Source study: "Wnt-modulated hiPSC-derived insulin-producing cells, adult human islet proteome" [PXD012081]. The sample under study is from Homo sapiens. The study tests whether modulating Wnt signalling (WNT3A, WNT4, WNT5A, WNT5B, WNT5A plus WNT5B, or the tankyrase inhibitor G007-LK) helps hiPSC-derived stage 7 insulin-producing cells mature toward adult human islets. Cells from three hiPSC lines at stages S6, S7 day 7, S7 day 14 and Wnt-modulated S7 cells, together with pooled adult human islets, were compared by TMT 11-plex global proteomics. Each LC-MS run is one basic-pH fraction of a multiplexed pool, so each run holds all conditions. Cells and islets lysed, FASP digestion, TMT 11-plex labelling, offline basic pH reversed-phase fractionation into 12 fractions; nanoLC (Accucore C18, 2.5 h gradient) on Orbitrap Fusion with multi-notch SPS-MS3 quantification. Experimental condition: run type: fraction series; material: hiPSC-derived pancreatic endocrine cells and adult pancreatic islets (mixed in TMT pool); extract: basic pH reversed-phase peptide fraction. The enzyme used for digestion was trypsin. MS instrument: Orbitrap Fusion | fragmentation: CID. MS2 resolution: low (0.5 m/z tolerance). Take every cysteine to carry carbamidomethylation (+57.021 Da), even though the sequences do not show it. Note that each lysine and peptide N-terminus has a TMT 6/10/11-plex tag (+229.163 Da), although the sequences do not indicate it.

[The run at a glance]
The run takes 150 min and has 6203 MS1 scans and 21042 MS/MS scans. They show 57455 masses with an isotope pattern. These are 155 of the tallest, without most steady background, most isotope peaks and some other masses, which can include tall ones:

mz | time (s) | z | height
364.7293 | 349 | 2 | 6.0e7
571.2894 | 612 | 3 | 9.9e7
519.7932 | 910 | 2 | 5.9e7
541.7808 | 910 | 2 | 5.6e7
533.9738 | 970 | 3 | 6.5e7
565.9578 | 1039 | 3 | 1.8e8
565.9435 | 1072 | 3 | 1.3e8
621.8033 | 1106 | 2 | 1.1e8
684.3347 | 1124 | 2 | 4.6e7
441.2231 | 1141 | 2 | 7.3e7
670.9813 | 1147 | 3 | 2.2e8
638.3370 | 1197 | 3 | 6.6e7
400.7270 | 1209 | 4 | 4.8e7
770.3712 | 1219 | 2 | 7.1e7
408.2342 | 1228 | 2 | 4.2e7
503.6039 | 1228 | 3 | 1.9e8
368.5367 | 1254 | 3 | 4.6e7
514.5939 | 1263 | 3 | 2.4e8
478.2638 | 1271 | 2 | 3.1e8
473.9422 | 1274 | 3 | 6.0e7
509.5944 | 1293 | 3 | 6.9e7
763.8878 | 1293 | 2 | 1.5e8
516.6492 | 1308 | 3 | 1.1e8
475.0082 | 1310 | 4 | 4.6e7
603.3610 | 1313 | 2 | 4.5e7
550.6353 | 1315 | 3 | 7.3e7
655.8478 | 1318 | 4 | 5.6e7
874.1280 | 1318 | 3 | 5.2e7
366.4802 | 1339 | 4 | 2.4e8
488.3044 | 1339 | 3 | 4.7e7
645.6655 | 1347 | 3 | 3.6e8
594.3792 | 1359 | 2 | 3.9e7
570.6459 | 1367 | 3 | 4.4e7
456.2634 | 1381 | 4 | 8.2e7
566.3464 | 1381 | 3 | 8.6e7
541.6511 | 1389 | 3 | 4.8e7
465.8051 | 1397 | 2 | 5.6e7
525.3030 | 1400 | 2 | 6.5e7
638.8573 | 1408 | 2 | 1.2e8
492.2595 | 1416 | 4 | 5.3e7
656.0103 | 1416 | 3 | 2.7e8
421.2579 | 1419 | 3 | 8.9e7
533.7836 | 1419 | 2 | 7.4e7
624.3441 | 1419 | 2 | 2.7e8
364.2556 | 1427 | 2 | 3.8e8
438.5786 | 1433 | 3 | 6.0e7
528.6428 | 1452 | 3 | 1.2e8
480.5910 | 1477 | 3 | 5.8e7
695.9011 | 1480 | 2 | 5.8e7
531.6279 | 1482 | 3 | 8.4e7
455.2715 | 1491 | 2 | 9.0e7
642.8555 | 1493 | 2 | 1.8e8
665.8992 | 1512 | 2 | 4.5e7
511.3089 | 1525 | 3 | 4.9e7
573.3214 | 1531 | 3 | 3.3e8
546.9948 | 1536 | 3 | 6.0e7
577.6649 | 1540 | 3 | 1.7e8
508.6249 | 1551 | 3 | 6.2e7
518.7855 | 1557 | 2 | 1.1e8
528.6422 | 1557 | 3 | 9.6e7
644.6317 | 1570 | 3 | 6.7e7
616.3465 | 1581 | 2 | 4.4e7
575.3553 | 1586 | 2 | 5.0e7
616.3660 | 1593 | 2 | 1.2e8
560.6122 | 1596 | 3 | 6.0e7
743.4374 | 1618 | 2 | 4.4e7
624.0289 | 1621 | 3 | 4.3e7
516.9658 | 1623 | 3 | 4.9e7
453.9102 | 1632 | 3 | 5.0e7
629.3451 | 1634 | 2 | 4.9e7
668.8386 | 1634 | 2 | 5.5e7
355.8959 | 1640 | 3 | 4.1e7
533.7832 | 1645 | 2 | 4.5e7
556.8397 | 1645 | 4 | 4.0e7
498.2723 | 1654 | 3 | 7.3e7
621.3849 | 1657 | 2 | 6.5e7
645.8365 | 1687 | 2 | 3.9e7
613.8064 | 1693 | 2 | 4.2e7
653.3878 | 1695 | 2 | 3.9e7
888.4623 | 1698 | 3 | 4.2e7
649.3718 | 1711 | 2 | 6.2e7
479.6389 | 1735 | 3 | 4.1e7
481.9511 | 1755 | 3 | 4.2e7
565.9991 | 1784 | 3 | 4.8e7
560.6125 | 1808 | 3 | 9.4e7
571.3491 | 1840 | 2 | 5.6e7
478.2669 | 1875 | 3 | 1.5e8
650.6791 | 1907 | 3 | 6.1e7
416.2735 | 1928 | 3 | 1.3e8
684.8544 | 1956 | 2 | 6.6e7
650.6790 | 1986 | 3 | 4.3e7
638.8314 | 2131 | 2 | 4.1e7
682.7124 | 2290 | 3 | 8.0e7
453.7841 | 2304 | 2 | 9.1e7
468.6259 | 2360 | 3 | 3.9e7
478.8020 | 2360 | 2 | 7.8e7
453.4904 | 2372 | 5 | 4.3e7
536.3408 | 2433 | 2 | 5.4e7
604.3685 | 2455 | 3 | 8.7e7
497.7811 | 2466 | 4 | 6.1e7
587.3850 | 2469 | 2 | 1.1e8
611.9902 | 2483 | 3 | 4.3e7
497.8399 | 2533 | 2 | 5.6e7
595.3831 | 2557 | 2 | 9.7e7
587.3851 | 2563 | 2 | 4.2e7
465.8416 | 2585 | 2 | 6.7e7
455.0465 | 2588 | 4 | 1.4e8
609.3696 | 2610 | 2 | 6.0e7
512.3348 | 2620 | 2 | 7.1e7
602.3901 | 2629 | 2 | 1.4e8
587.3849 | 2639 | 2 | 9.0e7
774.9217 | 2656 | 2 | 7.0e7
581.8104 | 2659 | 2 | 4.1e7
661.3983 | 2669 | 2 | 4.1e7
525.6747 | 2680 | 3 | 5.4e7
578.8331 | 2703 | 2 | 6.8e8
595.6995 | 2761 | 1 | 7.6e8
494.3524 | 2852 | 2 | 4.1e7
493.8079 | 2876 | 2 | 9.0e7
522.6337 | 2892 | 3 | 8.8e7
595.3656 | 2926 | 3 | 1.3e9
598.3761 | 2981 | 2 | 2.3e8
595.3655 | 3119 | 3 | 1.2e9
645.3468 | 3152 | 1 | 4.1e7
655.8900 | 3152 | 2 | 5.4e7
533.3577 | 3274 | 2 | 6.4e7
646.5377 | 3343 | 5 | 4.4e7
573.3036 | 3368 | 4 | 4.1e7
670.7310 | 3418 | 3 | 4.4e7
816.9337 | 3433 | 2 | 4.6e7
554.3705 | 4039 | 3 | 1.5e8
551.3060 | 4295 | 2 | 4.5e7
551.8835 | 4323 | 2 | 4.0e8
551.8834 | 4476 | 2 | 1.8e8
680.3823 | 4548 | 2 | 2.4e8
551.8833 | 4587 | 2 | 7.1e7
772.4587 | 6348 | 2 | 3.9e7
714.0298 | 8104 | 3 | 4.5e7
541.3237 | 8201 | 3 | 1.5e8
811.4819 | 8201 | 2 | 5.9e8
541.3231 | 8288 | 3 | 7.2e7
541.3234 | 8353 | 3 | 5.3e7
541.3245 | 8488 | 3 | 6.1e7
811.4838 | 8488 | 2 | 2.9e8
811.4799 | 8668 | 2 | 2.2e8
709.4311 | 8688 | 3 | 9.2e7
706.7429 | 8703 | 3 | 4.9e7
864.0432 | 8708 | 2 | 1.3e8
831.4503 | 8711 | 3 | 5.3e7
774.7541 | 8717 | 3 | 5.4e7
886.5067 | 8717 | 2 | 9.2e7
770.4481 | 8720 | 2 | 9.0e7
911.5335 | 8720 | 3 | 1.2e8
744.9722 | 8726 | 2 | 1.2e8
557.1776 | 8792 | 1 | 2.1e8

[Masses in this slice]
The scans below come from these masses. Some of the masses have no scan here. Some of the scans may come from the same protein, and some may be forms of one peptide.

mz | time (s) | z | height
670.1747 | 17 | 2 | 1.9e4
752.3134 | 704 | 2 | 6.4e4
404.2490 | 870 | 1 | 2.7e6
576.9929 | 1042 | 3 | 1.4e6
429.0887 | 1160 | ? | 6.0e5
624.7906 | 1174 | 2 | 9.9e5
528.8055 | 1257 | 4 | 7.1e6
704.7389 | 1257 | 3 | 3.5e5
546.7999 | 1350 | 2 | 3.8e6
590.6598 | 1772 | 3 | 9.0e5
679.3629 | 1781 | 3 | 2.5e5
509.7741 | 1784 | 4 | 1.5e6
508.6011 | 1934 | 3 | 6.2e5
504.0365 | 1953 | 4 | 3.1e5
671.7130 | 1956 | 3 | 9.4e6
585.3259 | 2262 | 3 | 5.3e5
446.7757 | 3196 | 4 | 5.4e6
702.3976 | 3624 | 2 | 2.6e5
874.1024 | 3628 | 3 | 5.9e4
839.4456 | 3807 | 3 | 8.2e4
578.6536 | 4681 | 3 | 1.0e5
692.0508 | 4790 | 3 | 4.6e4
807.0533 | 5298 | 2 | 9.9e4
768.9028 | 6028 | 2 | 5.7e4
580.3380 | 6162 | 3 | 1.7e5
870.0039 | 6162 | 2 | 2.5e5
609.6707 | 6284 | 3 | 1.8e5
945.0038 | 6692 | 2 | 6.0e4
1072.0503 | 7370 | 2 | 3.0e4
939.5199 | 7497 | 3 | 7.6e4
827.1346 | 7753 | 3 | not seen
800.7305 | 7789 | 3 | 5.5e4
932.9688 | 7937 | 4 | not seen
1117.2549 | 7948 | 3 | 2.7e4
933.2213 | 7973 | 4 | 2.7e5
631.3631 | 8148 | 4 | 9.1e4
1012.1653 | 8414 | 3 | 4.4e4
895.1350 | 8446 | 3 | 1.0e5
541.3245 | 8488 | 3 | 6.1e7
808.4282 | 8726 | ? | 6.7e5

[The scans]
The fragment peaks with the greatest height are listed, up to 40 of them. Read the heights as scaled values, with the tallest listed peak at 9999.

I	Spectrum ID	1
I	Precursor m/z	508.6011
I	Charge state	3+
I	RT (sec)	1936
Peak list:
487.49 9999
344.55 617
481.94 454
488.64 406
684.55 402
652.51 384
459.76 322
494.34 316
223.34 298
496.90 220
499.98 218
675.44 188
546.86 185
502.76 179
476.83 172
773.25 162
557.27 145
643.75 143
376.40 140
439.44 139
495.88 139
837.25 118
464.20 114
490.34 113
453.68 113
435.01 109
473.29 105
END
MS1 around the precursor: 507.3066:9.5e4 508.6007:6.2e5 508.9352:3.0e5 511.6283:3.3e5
Best match: LM[Oxidation]MSELENRR
Posterior probability: 0.80
Alternatives: LMM[Oxidation]SELENRR - 0.10
Assignments, assuming the first:
223.34	y3++
344.55	y5++

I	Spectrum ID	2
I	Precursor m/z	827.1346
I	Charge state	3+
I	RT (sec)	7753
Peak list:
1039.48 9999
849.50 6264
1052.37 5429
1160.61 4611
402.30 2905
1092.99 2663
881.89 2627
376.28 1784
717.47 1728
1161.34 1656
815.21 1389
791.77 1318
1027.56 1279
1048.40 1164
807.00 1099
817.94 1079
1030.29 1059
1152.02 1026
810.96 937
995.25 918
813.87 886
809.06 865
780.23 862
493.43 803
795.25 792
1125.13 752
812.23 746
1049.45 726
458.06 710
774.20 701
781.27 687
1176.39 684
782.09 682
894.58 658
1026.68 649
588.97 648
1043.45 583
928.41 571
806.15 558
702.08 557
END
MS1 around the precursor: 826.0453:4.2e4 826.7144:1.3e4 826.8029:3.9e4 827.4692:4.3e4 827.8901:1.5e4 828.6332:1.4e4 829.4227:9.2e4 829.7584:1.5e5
Best match: none found

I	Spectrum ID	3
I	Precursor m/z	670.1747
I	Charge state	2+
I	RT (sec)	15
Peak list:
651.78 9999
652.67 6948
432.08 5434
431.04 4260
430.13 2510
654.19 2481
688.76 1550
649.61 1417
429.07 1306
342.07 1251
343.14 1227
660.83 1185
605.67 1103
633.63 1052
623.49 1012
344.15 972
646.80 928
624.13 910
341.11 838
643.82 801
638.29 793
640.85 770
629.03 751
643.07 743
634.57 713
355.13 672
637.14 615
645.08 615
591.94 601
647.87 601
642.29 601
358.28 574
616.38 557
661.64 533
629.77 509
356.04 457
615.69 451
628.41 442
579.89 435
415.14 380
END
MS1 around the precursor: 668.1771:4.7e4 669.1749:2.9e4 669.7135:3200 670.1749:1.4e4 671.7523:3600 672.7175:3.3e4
Best match: unidentified

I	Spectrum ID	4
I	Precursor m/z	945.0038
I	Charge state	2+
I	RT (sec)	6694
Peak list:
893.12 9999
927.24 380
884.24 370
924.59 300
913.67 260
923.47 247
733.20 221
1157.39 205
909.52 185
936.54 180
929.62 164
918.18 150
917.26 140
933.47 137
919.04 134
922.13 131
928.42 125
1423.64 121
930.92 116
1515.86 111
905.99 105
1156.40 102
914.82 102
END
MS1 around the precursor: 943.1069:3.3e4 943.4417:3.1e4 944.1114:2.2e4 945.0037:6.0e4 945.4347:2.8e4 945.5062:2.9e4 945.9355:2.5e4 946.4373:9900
Best match: unassigned

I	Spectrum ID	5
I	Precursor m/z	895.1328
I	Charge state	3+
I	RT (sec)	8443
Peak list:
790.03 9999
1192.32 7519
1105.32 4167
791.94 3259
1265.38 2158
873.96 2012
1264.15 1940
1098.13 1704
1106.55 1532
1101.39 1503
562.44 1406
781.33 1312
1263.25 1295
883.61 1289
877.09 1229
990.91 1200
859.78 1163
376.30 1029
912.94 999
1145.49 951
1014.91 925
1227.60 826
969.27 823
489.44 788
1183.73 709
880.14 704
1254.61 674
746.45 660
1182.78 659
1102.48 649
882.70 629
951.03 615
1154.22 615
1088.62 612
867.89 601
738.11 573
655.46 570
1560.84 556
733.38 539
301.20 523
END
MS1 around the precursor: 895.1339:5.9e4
Best match: APQETYADIGGLDNQIQEIK with a sodium ion in place of a proton (+21.982 Da); the site is not settled
Posterior probability: 0.90
Assignments:
301.20	b1
376.30	y1
489.44	y2
655.46	b4
733.38	y11++
746.45	y4
781.33	y12-H2O++ or y12-NH3++
790.03	y12++
791.94	b13++
859.78	y5
873.96	y14-H2O++
912.94	b15++
969.27	b16++
1014.91	y16++
1088.62	b8-NH3
1098.13	b18++
1105.32	b8
1145.49	b19-H2O++
1192.32	y19++
1560.84	y12-H2O

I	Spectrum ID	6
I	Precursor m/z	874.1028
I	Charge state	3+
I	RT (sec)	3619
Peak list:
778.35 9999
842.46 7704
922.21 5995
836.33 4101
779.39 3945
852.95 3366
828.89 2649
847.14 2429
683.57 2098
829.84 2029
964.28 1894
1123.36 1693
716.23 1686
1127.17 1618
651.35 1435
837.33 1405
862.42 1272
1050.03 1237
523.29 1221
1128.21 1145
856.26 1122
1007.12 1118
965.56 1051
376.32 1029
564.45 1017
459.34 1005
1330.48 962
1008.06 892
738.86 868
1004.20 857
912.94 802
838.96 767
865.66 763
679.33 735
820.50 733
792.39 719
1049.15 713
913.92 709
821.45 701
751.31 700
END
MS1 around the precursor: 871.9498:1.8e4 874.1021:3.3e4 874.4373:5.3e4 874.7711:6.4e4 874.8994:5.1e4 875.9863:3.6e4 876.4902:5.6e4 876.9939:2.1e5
Best match: TSNFVPSSANMQYQGQQM[Oxidation]K
Posterior probability: 0.99
Assignments:
376.32	y1
523.29	y2
564.45	y7++
651.35	y3
679.33	b4
683.57	b11++
751.31	y10++
778.35	b5
828.89	b13++
836.33	y5
837.33	y5 iso1
922.21	y14++
964.28	y6
1123.36	b18++

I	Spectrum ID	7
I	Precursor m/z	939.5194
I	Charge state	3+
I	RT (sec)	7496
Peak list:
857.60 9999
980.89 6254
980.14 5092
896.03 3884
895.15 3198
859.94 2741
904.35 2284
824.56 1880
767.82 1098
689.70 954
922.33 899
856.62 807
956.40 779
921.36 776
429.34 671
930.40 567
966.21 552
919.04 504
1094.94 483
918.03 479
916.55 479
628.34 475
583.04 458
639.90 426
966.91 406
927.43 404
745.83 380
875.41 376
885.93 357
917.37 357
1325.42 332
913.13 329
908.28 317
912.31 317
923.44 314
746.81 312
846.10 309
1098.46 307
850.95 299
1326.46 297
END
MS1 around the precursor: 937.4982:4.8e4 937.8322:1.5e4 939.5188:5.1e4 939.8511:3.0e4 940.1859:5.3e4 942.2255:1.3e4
Best match: HCAPSGTPTGPEILAAAVPPSSLK
Posterior probability: 0.90
Assignments:
429.34	y6++
689.70	y12-H2O++
767.82	b13++
824.56	b14++
850.95	b15-H2O++
857.60	y6
859.94	b15++
895.15	b16++
922.33	b7-H2O or b17-H2O++
980.89	b18++

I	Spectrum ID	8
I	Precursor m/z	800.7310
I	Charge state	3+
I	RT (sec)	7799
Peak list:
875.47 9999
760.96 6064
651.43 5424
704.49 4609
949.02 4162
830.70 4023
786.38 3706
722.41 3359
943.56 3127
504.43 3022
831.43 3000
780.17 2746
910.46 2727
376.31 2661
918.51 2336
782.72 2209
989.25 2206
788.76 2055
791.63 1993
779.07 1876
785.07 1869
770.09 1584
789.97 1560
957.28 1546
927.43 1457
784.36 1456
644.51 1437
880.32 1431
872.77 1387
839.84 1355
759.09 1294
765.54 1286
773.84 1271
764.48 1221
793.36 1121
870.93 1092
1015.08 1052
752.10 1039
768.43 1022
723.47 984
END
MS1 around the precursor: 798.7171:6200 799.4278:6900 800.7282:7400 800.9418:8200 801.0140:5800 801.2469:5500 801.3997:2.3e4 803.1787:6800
Best match: M[Oxidation]CGPNLACEELSAAFQK
Posterior probability: 0.99
Assignments:
376.31	y1
504.43	y2
651.43	y3
704.49	b10++ or y4-H2O
722.41	y4
723.47	y4 iso1
752.10	b11-H2O++
760.96	b11++
793.36	y5
839.84	b13++
875.47	b14++
880.32	y6
918.51	b6
949.02	b15++

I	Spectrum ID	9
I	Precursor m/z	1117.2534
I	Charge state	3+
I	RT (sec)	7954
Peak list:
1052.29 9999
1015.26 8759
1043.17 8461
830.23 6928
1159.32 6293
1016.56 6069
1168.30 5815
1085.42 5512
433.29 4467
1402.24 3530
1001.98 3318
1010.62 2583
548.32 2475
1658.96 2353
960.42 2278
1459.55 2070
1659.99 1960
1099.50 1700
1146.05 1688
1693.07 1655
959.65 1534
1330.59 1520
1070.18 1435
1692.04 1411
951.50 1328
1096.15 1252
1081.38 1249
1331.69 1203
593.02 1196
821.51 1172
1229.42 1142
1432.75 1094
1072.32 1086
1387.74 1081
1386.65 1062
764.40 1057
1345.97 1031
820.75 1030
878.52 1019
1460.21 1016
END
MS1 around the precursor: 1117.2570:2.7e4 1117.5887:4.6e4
Best match: IVQTYHVNMAGTNPYTTITPQEIN[Deamidated]GK
Posterior probability: 0.85
Assignments:
433.29	y2
548.32	y3
593.02	b8++
830.23	b13++
878.52	b14++
960.42	b15++
1001.98	b16-H2O++ or b16-NH3++
1010.62	b16++
1015.26	y7
1052.29	b17-H2O++
1099.50	y8-NH3
1159.32	b19-H2O++
1168.30	b19++
1330.59	y10
1331.69	y10 iso1
1386.65	b10
1387.74	b10 iso1
1459.55	b24++
1658.96	b13
1659.99	b13 iso1
1692.04	y13
1693.07	y13 iso1

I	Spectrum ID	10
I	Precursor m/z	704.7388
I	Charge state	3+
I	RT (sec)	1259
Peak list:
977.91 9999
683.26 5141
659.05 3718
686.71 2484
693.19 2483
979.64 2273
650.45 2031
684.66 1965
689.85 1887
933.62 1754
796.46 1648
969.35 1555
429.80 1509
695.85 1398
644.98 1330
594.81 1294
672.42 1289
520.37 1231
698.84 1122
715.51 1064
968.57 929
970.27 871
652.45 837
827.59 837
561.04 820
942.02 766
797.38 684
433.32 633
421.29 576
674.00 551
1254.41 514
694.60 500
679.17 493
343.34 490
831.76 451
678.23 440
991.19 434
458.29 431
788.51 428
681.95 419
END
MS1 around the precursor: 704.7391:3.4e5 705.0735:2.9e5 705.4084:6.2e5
Best match: KRDNTNEIYSGK
Posterior probability: 0.99
Assignments:
429.80	b3++
433.32	y2
520.37	y3 or y7++
594.81	b6++
659.05	b7++
683.26	y4
698.84	parent-H2O+++
715.51	b8++ or a2
796.46	y5
797.38	y5 iso1
1254.41	y9

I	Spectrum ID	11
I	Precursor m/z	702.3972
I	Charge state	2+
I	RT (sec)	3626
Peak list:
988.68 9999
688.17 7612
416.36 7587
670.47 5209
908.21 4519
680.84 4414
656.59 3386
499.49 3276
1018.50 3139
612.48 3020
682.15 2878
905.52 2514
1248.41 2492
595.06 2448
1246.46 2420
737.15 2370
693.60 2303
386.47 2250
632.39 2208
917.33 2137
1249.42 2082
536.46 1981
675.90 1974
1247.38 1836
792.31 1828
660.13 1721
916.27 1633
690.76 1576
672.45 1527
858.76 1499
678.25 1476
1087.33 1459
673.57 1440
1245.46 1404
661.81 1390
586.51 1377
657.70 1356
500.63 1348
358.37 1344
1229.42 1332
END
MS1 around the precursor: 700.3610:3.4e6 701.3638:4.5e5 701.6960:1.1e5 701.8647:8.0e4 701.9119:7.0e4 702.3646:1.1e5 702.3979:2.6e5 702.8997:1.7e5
Best match: GVLLCTDVAAR
Posterior probability: 0.99
Assignments:
358.37	a2
386.47	b2
416.36	y4
499.49	b3
500.63	b3 iso1
612.48	b4
632.39	y6
693.60	parent-H2O++
792.31	y7
905.52	y8
988.68	b7
1018.50	y9

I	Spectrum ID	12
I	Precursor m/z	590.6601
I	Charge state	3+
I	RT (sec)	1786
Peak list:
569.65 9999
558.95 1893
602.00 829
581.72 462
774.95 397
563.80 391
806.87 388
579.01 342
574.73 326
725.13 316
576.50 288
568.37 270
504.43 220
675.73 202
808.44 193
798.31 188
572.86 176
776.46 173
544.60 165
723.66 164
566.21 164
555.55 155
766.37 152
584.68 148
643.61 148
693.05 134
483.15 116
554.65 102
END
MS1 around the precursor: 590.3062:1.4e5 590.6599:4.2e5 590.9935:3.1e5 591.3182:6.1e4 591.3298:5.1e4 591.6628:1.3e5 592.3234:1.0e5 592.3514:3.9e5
Best match: VKGTNEDM[Oxidation]VFR
Posterior probability: 0.90
Assignments:
568.37	y4
602.00	b7++
725.13	b9++

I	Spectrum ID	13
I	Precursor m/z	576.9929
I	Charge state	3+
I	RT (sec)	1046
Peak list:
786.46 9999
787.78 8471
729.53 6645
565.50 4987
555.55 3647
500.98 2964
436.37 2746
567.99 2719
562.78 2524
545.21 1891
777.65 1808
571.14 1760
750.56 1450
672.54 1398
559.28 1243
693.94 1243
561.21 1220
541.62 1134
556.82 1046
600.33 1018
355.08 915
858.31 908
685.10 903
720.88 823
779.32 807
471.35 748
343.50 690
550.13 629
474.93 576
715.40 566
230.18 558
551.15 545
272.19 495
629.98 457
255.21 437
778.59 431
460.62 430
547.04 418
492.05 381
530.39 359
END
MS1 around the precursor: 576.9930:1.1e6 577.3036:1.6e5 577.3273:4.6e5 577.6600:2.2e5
Best match: LQEEEQKNPR
Posterior probability: 0.99
Assignments:
255.21	y2-NH3
272.19	y2
436.37	y5++
471.35	b2
500.98	y6++
565.50	y7++
571.14	parent-H2O+++
600.33	b3
629.98	y8++
672.54	b7++
693.94	y9++
720.88	b8-NH3++ or b8-H2O++
729.53	b8++ or b4
858.31	b5

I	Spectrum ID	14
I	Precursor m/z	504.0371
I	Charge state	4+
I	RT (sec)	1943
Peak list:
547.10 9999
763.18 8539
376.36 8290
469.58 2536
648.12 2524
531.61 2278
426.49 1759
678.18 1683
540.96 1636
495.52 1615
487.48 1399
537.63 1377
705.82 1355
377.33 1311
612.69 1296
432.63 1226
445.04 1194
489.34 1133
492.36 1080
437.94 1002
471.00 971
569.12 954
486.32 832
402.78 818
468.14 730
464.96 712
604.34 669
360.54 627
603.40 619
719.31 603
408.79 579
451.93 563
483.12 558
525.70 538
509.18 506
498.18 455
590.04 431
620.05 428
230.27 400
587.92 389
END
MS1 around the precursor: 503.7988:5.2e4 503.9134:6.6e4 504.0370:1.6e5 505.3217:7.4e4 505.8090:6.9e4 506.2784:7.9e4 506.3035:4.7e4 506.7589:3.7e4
Best match: KSNFSNSADDIK
Posterior probability: 0.99
Assignments:
376.36	y1
377.33	y1 iso1
487.48	y7-H2O++
489.34	y2
569.12	b6++
603.40	b7-H2O++
604.34	y3
612.69	b7++
648.12	b8++
719.31	y4
763.18	b10++

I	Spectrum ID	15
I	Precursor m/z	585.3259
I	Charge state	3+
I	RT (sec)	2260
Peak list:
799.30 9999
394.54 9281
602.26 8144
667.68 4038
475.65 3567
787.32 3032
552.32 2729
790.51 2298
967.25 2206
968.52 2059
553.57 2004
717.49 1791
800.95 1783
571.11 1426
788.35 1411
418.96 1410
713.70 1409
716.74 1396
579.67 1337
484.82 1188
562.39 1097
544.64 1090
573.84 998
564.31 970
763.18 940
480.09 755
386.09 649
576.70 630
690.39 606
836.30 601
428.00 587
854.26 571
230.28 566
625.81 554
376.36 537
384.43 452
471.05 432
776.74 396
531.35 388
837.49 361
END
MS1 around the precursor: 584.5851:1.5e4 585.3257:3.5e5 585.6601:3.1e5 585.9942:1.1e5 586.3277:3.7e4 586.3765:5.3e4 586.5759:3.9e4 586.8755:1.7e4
Relative to scan 12, this peptide measures about 16.00 Da lighter. Shared peaks include that scan's b7++. Shifted by that mass, divided by the ion's charge: scan 12's b9++ to 716.74, y4 to 552.32.
Best match: VKGTNEDMVFR
Posterior probability: 0.95
Assignments:
471.05	b5-H2O++
480.09	b5++
544.64	b6++
552.32	y4
579.67	parent-H2O+++
602.26	b7++
667.68	b8++
713.70	y10++
716.74	b9++
790.51	b10++

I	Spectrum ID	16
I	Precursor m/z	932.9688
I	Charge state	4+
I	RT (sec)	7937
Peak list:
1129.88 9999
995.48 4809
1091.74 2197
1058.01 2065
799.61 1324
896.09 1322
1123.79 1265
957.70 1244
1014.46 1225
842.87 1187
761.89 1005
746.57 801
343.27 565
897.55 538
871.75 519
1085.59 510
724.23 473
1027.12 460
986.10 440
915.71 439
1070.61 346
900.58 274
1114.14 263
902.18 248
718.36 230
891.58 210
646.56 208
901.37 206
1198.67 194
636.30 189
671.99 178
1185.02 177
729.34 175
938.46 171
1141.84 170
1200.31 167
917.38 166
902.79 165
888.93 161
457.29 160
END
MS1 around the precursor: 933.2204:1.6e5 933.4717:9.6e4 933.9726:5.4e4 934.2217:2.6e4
Best match: KSEDEEDAAKDTYIIECQGIGMTNPNL
Posterior probability: 0.99
Assignments:
343.27	y3
746.57	y7
761.89	b14+++
799.61	b15+++
842.87	b16+++
896.09	b10++ or b17+++
900.58	b4-H2O
957.70	b19+++
995.48	b20+++
1014.46	b21+++
1058.01	b22+++
1085.59	b13++
1091.74	b23+++
1123.79	b24-H2O+++
1129.88	b24+++

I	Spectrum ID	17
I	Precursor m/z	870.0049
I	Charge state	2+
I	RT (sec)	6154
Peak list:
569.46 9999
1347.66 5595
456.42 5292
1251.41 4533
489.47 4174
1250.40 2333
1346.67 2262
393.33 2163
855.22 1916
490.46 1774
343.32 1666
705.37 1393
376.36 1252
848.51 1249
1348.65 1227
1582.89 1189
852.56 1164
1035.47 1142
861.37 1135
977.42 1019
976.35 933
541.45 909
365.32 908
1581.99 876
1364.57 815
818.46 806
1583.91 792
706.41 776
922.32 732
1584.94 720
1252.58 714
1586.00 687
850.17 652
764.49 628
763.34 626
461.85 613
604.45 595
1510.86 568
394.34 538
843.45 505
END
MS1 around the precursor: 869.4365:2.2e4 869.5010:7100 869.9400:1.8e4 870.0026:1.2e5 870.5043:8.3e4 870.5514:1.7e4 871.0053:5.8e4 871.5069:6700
Best match: YPSSVSAITDIK
Posterior probability: 0.99
Assignments:
365.32	a1
376.36	y1
393.33	b1
394.34	b1 iso1
489.47	y2
604.45	y3
705.37	y4
706.41	y4 iso1
763.34	b5
818.46	y5
976.35	y7
1346.67	y11

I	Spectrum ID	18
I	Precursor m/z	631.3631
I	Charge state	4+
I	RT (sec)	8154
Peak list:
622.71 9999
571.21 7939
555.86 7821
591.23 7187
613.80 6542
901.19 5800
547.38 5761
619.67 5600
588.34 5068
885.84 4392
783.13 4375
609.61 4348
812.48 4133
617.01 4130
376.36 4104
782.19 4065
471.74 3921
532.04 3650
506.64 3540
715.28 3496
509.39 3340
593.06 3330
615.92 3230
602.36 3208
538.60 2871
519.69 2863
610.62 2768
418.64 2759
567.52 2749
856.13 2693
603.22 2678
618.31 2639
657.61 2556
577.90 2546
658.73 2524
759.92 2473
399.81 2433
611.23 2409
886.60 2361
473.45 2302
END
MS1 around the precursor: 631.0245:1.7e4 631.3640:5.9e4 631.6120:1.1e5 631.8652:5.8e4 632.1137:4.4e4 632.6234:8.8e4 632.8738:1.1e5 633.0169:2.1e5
Best match: NHQLNVVIHQLNAPLWQIR
Posterior probability: 0.98
Assignments:
418.64	b5++
555.86	y9++
571.21	b13+++
602.36	y4
619.67	y10++
715.28	y5
812.48	y6
856.13	b13++
901.19	y15++

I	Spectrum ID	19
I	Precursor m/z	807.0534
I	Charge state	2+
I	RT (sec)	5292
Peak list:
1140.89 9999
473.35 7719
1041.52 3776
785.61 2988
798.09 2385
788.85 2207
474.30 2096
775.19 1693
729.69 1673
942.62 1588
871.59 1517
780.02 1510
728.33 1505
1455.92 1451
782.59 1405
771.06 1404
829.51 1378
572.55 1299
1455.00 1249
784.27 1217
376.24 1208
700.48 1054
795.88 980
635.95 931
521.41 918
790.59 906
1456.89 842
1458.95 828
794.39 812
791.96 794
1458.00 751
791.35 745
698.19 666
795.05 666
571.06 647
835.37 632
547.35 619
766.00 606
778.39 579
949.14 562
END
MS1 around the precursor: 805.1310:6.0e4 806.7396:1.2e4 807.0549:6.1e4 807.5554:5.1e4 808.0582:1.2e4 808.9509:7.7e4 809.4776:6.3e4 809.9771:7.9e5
Best match: LKELVVPK
Posterior probability: 0.99
Assignments:
376.24	y1
473.35	y2
474.30	y2 iso1
521.41	b5++
571.06	b6++
572.55	y3
635.95	y7++
700.48	b2
798.09	parent-H2O++
829.51	b3
942.62	b4
1041.52	b5
1140.89	b6

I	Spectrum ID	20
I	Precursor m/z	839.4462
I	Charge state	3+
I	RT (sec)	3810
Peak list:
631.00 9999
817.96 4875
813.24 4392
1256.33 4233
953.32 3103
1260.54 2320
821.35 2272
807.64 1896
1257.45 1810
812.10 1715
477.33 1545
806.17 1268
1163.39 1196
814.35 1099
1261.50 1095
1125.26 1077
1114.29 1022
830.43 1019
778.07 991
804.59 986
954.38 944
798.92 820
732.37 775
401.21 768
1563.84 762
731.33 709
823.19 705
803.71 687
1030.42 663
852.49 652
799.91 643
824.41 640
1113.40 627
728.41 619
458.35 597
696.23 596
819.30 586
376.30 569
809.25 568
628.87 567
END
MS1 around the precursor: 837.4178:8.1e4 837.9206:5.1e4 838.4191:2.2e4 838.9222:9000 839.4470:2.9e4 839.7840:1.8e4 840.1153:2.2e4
Best match: VEPEEPSQMPPLPQSHQK
Posterior probability: 0.99
Assignments:
376.30	y1
477.33	y6++
628.87	b9++
631.00	y9++
696.23	y10++
728.41	y4
803.71	y12++
813.24	b5
814.35	b5 iso1
852.49	y13++
953.32	y6
954.38	y6 iso1
1030.42	y16++
1125.26	b8
1163.39	y8
1256.33	b9
1257.45	b9 iso1
1260.54	y9
1261.50	y9 iso1
1563.84	b12

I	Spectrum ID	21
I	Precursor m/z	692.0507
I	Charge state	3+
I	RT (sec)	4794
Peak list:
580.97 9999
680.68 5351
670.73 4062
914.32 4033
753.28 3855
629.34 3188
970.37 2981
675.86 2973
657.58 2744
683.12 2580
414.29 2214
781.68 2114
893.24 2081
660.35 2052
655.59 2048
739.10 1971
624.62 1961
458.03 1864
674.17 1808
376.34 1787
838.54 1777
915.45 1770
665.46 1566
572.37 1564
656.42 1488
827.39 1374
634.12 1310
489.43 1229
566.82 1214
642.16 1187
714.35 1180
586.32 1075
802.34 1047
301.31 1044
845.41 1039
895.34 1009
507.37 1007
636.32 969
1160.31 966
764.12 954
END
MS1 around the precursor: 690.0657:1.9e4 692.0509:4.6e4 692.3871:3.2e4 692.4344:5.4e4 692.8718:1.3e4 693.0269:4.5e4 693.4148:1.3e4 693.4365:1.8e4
Best match: LSGVQLSPGNQQEMK
Posterior probability: 0.99
Assignments:
376.34	y1
458.03	b7++
507.37	y2
580.97	y8++
586.32	b4
624.62	y9++
636.32	y3
680.68	y10++
714.35	b5
827.39	b6
914.32	b7
915.45	b7 iso1

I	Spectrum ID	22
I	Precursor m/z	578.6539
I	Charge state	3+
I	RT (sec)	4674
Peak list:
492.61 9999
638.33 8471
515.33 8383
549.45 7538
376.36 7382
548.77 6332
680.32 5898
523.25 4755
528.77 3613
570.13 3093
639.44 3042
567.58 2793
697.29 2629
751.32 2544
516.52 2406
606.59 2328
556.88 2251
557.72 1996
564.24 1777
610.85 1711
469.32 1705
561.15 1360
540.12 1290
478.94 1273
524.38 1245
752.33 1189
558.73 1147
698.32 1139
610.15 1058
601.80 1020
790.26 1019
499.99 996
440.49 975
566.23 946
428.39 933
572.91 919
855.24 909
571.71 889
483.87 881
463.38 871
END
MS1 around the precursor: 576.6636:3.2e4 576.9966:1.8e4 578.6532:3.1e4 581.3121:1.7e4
Best match: DAVPDQQLDFK
Posterior probability: 0.99
Assignments:
376.36	y1
428.39	b6++
440.49	y5++
492.61	b7++
515.33	b3
516.52	b3 iso1
523.25	y2
524.38	y2 iso1
548.77	b8++
572.91	parent-H2O+++
606.59	b9++
610.15	y8++
638.33	y3
639.44	y3 iso1
680.32	b10++
751.32	y4
752.33	y4 iso1
855.24	b6

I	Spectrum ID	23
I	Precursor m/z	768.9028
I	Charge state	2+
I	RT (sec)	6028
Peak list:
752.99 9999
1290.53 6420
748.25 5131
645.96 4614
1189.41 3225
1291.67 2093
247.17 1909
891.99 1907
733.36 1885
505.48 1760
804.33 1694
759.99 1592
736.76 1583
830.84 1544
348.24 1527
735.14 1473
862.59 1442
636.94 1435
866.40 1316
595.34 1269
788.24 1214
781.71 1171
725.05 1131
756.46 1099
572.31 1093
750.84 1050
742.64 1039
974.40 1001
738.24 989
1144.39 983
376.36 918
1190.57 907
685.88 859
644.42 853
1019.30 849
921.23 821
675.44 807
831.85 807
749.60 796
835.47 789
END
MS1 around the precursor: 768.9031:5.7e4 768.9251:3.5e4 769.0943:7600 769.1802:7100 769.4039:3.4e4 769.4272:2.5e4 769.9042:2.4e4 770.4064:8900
Best match: SVGM[Oxidation]IAGGTGITPM
Posterior probability: 0.80
Assignments:
247.17	y2
348.24	y3
733.36	b5 or y8
759.99	parent-H2O++
804.33	y9 or b6
1019.30	b9
1189.41	b11
1190.57	b11 iso1
1290.53	b12
1291.67	b12 iso1

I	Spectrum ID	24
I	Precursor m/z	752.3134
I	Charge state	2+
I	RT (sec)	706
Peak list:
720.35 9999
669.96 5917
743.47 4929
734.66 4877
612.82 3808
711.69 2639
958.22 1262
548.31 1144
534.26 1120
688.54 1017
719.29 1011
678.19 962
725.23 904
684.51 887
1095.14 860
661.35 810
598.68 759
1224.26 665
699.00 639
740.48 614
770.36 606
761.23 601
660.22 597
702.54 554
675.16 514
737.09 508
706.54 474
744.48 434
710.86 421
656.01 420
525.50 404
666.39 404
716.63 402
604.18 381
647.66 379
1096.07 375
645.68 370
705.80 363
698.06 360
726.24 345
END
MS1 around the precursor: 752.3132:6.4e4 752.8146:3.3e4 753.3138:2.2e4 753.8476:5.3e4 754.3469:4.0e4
Best match: YAGYCNHENM[Oxidation]
Posterior probability: 0.95
Assignments:
548.31	b7++
612.82	b8++
660.22	y5
669.96	b9++
743.47	parent-H2O++
958.22	b6
1095.14	b7
1096.07	b7 iso1
1224.26	b8

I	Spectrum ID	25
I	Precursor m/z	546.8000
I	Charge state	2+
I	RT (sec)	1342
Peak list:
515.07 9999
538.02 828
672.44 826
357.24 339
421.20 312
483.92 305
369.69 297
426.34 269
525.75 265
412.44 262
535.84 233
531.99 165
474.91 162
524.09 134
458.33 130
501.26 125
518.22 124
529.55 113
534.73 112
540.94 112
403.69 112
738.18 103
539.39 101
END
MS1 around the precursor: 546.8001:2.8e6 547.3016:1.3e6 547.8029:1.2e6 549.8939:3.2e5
Best match: VEVDM[Oxidation]VR
Posterior probability: 0.85
Alternatives: DLVDM[Oxidation]VR - 0.05
Assignments, assuming the first:
421.20	y3
538.02	parent-H2O++
672.44	b4

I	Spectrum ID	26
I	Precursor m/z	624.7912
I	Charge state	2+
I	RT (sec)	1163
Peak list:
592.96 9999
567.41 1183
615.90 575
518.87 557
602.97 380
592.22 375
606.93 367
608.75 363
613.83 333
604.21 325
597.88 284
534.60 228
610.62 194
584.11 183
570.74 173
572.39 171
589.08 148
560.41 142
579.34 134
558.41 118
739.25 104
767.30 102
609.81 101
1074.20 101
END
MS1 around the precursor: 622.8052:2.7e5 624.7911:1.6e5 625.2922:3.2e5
Best match: CLTYM[Oxidation]CR
Posterior probability: 0.90
Assignments:
615.90	parent-H2O++

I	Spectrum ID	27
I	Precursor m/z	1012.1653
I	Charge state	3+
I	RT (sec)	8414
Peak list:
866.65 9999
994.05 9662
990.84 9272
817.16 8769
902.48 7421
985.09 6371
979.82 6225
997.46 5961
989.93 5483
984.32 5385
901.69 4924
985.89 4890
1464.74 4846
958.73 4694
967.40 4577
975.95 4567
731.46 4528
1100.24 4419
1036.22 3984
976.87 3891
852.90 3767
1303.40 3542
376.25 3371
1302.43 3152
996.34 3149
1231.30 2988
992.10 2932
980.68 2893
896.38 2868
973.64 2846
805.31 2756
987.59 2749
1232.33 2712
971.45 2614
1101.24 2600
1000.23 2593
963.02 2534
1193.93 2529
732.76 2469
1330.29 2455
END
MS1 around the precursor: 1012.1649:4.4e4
Best match: VTYLVHNFEEGGGVAMGM[Oxidation]YNQDK via the M+1 peak
Posterior probability: 0.65
Alternatives: VTYLVHNFEEGGGVAMGM[Oxidation]YN[Deamidated]QDK - 0.10; VTYLVHN[Deamidated]FEEGGGVAMGM[Oxidation]YNQDK - 0.10
Assignments, assuming the first:
376.25	y1
731.46	b10++
805.31	b5
817.16	b13++
866.65	b14++
896.38	y5
901.69	b15++
967.40	b16++
989.93	y16++
996.34	b17++
1100.24	y7
1101.24	y7 iso1
1231.30	y8
1232.33	y8 iso1
1302.43	y9

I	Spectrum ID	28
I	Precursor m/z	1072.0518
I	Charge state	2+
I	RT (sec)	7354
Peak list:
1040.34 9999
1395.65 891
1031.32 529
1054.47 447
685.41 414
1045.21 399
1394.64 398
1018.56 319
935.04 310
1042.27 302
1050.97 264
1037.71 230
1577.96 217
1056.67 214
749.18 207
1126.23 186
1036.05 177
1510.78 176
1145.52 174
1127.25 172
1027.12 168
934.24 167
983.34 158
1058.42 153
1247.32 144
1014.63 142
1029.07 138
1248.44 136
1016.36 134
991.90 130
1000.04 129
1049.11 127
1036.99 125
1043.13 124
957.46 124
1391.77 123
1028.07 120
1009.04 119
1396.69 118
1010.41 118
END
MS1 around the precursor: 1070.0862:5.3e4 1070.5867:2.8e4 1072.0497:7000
Best match: TGM[Oxidation]VDFALESGGGSILSTR
Posterior probability: 0.60
Assignments:
749.18	b5
1045.21	y11-H2O
1394.64	y14

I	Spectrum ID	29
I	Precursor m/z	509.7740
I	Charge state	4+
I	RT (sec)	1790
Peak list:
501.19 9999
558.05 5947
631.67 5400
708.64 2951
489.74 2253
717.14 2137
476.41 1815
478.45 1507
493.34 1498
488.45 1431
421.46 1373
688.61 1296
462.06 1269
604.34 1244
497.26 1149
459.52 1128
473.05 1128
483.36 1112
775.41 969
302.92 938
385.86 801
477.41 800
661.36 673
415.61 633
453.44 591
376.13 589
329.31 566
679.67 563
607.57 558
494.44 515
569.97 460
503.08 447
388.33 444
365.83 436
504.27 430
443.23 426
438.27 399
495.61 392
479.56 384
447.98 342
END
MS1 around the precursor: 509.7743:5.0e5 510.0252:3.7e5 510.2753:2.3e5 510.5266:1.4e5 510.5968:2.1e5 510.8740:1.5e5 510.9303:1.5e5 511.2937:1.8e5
Best match: VFQGNFDNDTHRK
Posterior probability: 0.99
Assignments:
329.31	b1
376.13	y1
385.86	y4++
421.46	y8+++
443.23	y5++
459.52	y9+++
462.06	b6++
476.41	b2
477.41	b2 iso1
478.45	y10+++
558.05	y7++
604.34	b3
631.67	y8++
661.36	b4
688.61	y9++
717.14	y10++
775.41	b5

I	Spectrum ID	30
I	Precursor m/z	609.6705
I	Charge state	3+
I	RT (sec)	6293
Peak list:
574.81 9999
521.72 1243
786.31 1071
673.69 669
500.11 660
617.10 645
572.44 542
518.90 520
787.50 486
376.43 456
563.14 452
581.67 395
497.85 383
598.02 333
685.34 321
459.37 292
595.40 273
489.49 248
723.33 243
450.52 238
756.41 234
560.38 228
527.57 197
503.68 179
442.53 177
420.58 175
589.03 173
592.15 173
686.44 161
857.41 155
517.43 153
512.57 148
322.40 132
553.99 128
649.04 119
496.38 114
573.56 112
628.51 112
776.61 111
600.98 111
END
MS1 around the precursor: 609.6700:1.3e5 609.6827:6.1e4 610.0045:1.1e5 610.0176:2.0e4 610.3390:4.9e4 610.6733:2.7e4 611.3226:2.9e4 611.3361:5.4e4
Best match: SLSGPDPSTAILHFR
Posterior probability: 0.99
Assignments:
459.37	y3
489.49	a3
521.72	y9++
572.44	y4
573.56	y4 iso1
685.34	y5
686.44	y5 iso1
756.41	y6
786.31	b6
787.50	b6 iso1

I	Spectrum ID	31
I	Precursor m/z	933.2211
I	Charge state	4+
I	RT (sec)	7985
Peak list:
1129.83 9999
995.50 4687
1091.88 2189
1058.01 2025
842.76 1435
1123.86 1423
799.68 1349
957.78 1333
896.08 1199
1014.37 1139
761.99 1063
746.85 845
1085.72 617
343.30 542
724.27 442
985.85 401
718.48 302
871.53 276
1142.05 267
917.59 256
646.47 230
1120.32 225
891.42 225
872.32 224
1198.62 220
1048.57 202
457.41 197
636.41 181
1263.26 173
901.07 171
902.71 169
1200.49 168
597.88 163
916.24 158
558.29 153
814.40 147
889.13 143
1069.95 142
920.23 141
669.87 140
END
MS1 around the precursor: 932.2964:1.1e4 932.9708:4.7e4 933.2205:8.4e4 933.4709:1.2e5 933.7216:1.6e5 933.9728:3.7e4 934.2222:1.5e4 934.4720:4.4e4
Best match: KSEDEEDAAKDTYIIECQGIGMTNPNL via the M+1 peak
Posterior probability: 0.85
Assignments:
343.30	y3
761.99	b14+++
799.68	b15+++
842.76	b16+++
896.08	b10++ or b17+++
957.78	b19+++
995.50	b20+++
1014.37	b21+++
1058.01	b22+++
1085.72	b13++
1091.88	b23+++
1129.83	b24+++
1142.05	b14++
1198.62	b15++

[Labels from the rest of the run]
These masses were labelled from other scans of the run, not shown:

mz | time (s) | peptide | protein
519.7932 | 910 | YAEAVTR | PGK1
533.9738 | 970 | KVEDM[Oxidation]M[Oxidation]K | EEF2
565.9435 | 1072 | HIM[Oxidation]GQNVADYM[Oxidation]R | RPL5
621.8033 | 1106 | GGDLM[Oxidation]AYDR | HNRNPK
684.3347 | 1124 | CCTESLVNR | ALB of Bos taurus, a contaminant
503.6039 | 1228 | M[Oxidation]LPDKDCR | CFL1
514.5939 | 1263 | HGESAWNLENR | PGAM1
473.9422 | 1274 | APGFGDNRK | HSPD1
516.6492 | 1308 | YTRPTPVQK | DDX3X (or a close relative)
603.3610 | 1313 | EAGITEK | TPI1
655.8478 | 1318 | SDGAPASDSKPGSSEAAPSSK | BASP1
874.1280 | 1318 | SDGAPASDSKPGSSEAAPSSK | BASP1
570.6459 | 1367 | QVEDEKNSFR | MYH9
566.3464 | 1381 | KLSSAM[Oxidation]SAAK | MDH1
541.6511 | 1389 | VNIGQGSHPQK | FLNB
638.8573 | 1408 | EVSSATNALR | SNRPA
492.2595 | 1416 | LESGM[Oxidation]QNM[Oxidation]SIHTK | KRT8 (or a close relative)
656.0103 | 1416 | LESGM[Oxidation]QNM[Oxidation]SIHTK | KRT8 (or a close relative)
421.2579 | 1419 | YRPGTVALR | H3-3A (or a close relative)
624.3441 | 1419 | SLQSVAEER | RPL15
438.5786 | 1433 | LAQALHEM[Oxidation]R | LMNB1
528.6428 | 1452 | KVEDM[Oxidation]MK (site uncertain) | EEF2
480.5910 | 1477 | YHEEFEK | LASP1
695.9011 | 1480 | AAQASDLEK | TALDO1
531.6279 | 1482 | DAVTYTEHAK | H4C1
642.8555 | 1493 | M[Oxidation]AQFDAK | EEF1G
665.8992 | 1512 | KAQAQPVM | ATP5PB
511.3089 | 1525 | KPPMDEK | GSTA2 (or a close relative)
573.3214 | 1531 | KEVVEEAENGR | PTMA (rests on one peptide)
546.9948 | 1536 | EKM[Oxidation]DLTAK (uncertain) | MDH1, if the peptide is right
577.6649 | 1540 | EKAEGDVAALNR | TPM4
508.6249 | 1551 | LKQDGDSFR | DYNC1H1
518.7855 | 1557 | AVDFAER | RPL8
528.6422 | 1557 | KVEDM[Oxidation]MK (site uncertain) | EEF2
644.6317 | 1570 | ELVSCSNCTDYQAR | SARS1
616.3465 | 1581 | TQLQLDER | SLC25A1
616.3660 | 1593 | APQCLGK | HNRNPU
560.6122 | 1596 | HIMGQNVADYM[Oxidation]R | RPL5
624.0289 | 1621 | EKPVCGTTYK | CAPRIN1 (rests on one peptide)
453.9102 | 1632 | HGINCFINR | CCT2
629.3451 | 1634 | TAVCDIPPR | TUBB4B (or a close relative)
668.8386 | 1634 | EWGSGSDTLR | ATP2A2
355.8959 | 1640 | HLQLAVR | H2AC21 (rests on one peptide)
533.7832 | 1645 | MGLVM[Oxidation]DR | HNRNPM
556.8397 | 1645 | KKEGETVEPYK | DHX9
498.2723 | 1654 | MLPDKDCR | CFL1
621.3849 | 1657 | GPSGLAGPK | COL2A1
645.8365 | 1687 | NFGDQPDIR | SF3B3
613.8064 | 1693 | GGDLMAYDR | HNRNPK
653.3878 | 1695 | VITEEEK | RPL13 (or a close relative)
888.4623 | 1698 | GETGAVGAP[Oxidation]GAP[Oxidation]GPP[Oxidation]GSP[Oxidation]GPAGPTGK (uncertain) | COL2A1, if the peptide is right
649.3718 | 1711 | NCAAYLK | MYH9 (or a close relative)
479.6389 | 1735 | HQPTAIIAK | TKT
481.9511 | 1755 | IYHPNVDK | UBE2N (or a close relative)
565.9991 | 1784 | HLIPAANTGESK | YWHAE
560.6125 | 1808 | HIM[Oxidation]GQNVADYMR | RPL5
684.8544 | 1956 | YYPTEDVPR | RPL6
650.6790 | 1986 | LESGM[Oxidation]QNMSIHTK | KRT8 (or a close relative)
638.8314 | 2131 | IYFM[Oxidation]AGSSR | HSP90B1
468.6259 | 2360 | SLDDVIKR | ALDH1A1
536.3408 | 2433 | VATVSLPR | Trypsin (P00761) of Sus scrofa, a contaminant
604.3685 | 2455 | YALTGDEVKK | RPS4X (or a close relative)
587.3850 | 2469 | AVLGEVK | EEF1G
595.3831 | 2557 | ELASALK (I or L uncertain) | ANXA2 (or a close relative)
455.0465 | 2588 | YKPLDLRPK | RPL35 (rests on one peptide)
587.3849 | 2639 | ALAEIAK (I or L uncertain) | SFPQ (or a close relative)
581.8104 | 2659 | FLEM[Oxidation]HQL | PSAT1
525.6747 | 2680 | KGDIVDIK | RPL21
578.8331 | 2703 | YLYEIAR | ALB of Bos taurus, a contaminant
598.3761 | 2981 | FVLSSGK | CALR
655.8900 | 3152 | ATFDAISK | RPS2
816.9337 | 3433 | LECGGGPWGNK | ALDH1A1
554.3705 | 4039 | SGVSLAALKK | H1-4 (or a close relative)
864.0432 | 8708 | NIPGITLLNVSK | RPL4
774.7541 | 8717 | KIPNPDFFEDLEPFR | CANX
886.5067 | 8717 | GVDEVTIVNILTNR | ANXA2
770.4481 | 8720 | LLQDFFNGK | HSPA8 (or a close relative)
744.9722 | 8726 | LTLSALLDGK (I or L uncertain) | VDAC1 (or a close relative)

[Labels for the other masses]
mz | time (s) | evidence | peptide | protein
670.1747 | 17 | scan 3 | unknown | -
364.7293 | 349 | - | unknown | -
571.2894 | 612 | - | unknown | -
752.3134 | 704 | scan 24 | YAGYCNHENM[Oxidation] | HEXB
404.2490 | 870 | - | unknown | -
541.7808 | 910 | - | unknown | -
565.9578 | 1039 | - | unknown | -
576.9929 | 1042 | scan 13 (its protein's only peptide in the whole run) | LQEEEQKNPR | VANGL2 (rests on one peptide)
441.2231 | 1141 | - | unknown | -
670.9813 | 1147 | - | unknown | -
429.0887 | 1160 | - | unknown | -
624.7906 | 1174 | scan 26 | CLTYM[Oxidation]CR | ARMC8
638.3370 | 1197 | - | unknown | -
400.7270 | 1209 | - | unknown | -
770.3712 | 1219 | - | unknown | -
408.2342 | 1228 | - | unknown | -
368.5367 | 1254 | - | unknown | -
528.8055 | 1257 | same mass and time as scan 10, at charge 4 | KRDNTNEIYSGK | ITGB1
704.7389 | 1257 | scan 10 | KRDNTNEIYSGK | ITGB1
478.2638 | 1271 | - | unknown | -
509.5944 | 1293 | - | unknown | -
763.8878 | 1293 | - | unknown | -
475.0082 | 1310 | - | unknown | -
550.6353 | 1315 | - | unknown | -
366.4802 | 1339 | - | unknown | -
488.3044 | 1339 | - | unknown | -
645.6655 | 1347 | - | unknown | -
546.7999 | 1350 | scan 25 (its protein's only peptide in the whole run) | VEVDM[Oxidation]VR | PIGS (rests on one peptide)
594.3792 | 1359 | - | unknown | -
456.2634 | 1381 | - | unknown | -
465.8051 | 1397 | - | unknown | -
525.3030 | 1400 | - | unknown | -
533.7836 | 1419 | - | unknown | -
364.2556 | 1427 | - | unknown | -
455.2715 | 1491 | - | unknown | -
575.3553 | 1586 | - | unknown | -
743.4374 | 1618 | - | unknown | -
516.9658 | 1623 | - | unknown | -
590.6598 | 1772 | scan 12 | VKGTNEDM[Oxidation]VFR | EDIL3
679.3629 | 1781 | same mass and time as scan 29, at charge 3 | VFQGNFDNDTHRK | EDIL3
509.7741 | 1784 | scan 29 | VFQGNFDNDTHRK | EDIL3
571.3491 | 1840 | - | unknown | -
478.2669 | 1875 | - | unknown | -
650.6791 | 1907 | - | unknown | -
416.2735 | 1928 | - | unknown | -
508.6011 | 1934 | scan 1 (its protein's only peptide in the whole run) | LM[Oxidation]MSELENRR (site uncertain) | AK4 (rests on one peptide)
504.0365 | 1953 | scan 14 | KSNFSNSADDIK | CBX5
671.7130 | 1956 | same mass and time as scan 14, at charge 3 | KSNFSNSADDIK | CBX5
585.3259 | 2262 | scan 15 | VKGTNEDMVFR | EDIL3
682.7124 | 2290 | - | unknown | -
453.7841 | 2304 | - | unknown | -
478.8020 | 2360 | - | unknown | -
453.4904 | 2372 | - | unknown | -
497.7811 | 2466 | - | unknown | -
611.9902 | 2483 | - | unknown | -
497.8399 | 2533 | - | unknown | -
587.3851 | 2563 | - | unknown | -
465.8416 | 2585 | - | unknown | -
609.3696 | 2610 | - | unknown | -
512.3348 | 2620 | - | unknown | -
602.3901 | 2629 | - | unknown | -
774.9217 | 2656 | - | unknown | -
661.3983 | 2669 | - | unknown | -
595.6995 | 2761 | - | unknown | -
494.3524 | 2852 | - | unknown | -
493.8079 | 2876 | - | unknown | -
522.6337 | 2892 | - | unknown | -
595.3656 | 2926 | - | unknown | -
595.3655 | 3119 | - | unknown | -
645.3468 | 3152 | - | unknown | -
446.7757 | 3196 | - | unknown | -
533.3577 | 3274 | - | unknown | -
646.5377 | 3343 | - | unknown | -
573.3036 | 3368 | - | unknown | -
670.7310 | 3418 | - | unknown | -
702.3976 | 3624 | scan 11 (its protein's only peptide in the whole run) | GVLLCTDVAAR | DDX31 (rests on one peptide)
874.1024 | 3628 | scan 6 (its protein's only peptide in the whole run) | TSNFVPSSANMQYQGQQM[Oxidation]K | RBM33 (rests on one peptide)
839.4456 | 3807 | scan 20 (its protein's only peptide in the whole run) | VEPEEPSQMPPLPQSHQK | HOMEZ (rests on one peptide)
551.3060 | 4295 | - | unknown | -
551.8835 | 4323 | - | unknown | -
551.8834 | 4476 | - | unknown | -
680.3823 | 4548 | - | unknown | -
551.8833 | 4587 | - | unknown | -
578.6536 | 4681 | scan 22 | DAVPDQQLDFK | DHX57
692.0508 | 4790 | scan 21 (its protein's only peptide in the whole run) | LSGVQLSPGNQQEMK | DIXDC1 (rests on one peptide)
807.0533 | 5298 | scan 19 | LKELVVPK | LONP1
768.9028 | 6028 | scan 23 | SVGM[Oxidation]IAGGTGITPM (uncertain) | CYB5R3, if the peptide is right
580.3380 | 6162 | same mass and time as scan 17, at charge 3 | YPSSVSAITDIK | ARMC8
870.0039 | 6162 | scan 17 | YPSSVSAITDIK | ARMC8
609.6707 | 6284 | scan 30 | SLSGPDPSTAILHFR | MGST1
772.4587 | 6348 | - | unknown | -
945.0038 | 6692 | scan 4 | unknown | -
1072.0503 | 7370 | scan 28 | TGM[Oxidation]VDFALESGGGSILSTR (uncertain) | SUN1, if the peptide is right
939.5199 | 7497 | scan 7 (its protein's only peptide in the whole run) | HCAPSGTPTGPEILAAAVPPSSLK | FSAF1 (rests on one peptide)
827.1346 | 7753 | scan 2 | unknown | -
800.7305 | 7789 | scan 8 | M[Oxidation]CGPNLACEELSAAFQK | MROH1
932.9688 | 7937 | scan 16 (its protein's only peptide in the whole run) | KSEDEEDAAKDTYIIECQGIGMTNPNL | RTCA (or a close relative) (rests on one peptide)
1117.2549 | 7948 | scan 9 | IVQTYHVNMAGTNPYTTITPQEIN[Deamidated]GK | ACTN1
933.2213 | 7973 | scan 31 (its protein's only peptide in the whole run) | KSEDEEDAAKDTYIIECQGIGMTNPNL via the M+1 peak | RTCA (or a close relative) (rests on one peptide)
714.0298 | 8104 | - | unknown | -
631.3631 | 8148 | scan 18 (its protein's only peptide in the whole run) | NHQLNVVIHQLNAPLWQIR | OTUD3 (rests on one peptide)
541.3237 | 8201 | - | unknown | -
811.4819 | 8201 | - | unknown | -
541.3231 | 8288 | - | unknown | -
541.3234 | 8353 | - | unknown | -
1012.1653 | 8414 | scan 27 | VTYLVHNFEEGGGVAMGM[Oxidation]YNQDK via the M+1 peak (uncertain) | IDH1, if the peptide is right
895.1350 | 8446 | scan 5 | APQETYADIGGLDNQIQEIK + a sodium ion in place of a proton (+21.982 Da) (site open) | PSMC1
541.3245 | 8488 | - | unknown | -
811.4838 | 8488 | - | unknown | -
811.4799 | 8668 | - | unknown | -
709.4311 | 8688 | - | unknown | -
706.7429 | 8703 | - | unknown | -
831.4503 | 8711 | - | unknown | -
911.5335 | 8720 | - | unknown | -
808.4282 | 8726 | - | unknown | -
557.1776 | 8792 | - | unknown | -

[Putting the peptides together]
- Scans 12, 15 and 29: 2 peptides of EGF-like repeat and discoidin I-like domain-containing protein 3 (EDIL3, O43854). These scans cover residues 262-272 and 432-444 of its 480 residues.
- Scans 17 and 26: 2 peptides of Armadillo repeat-containing protein 8 (ARMC8, Q8IUR7). These scans cover residues 259-265 and 334-345 of its 673 residues.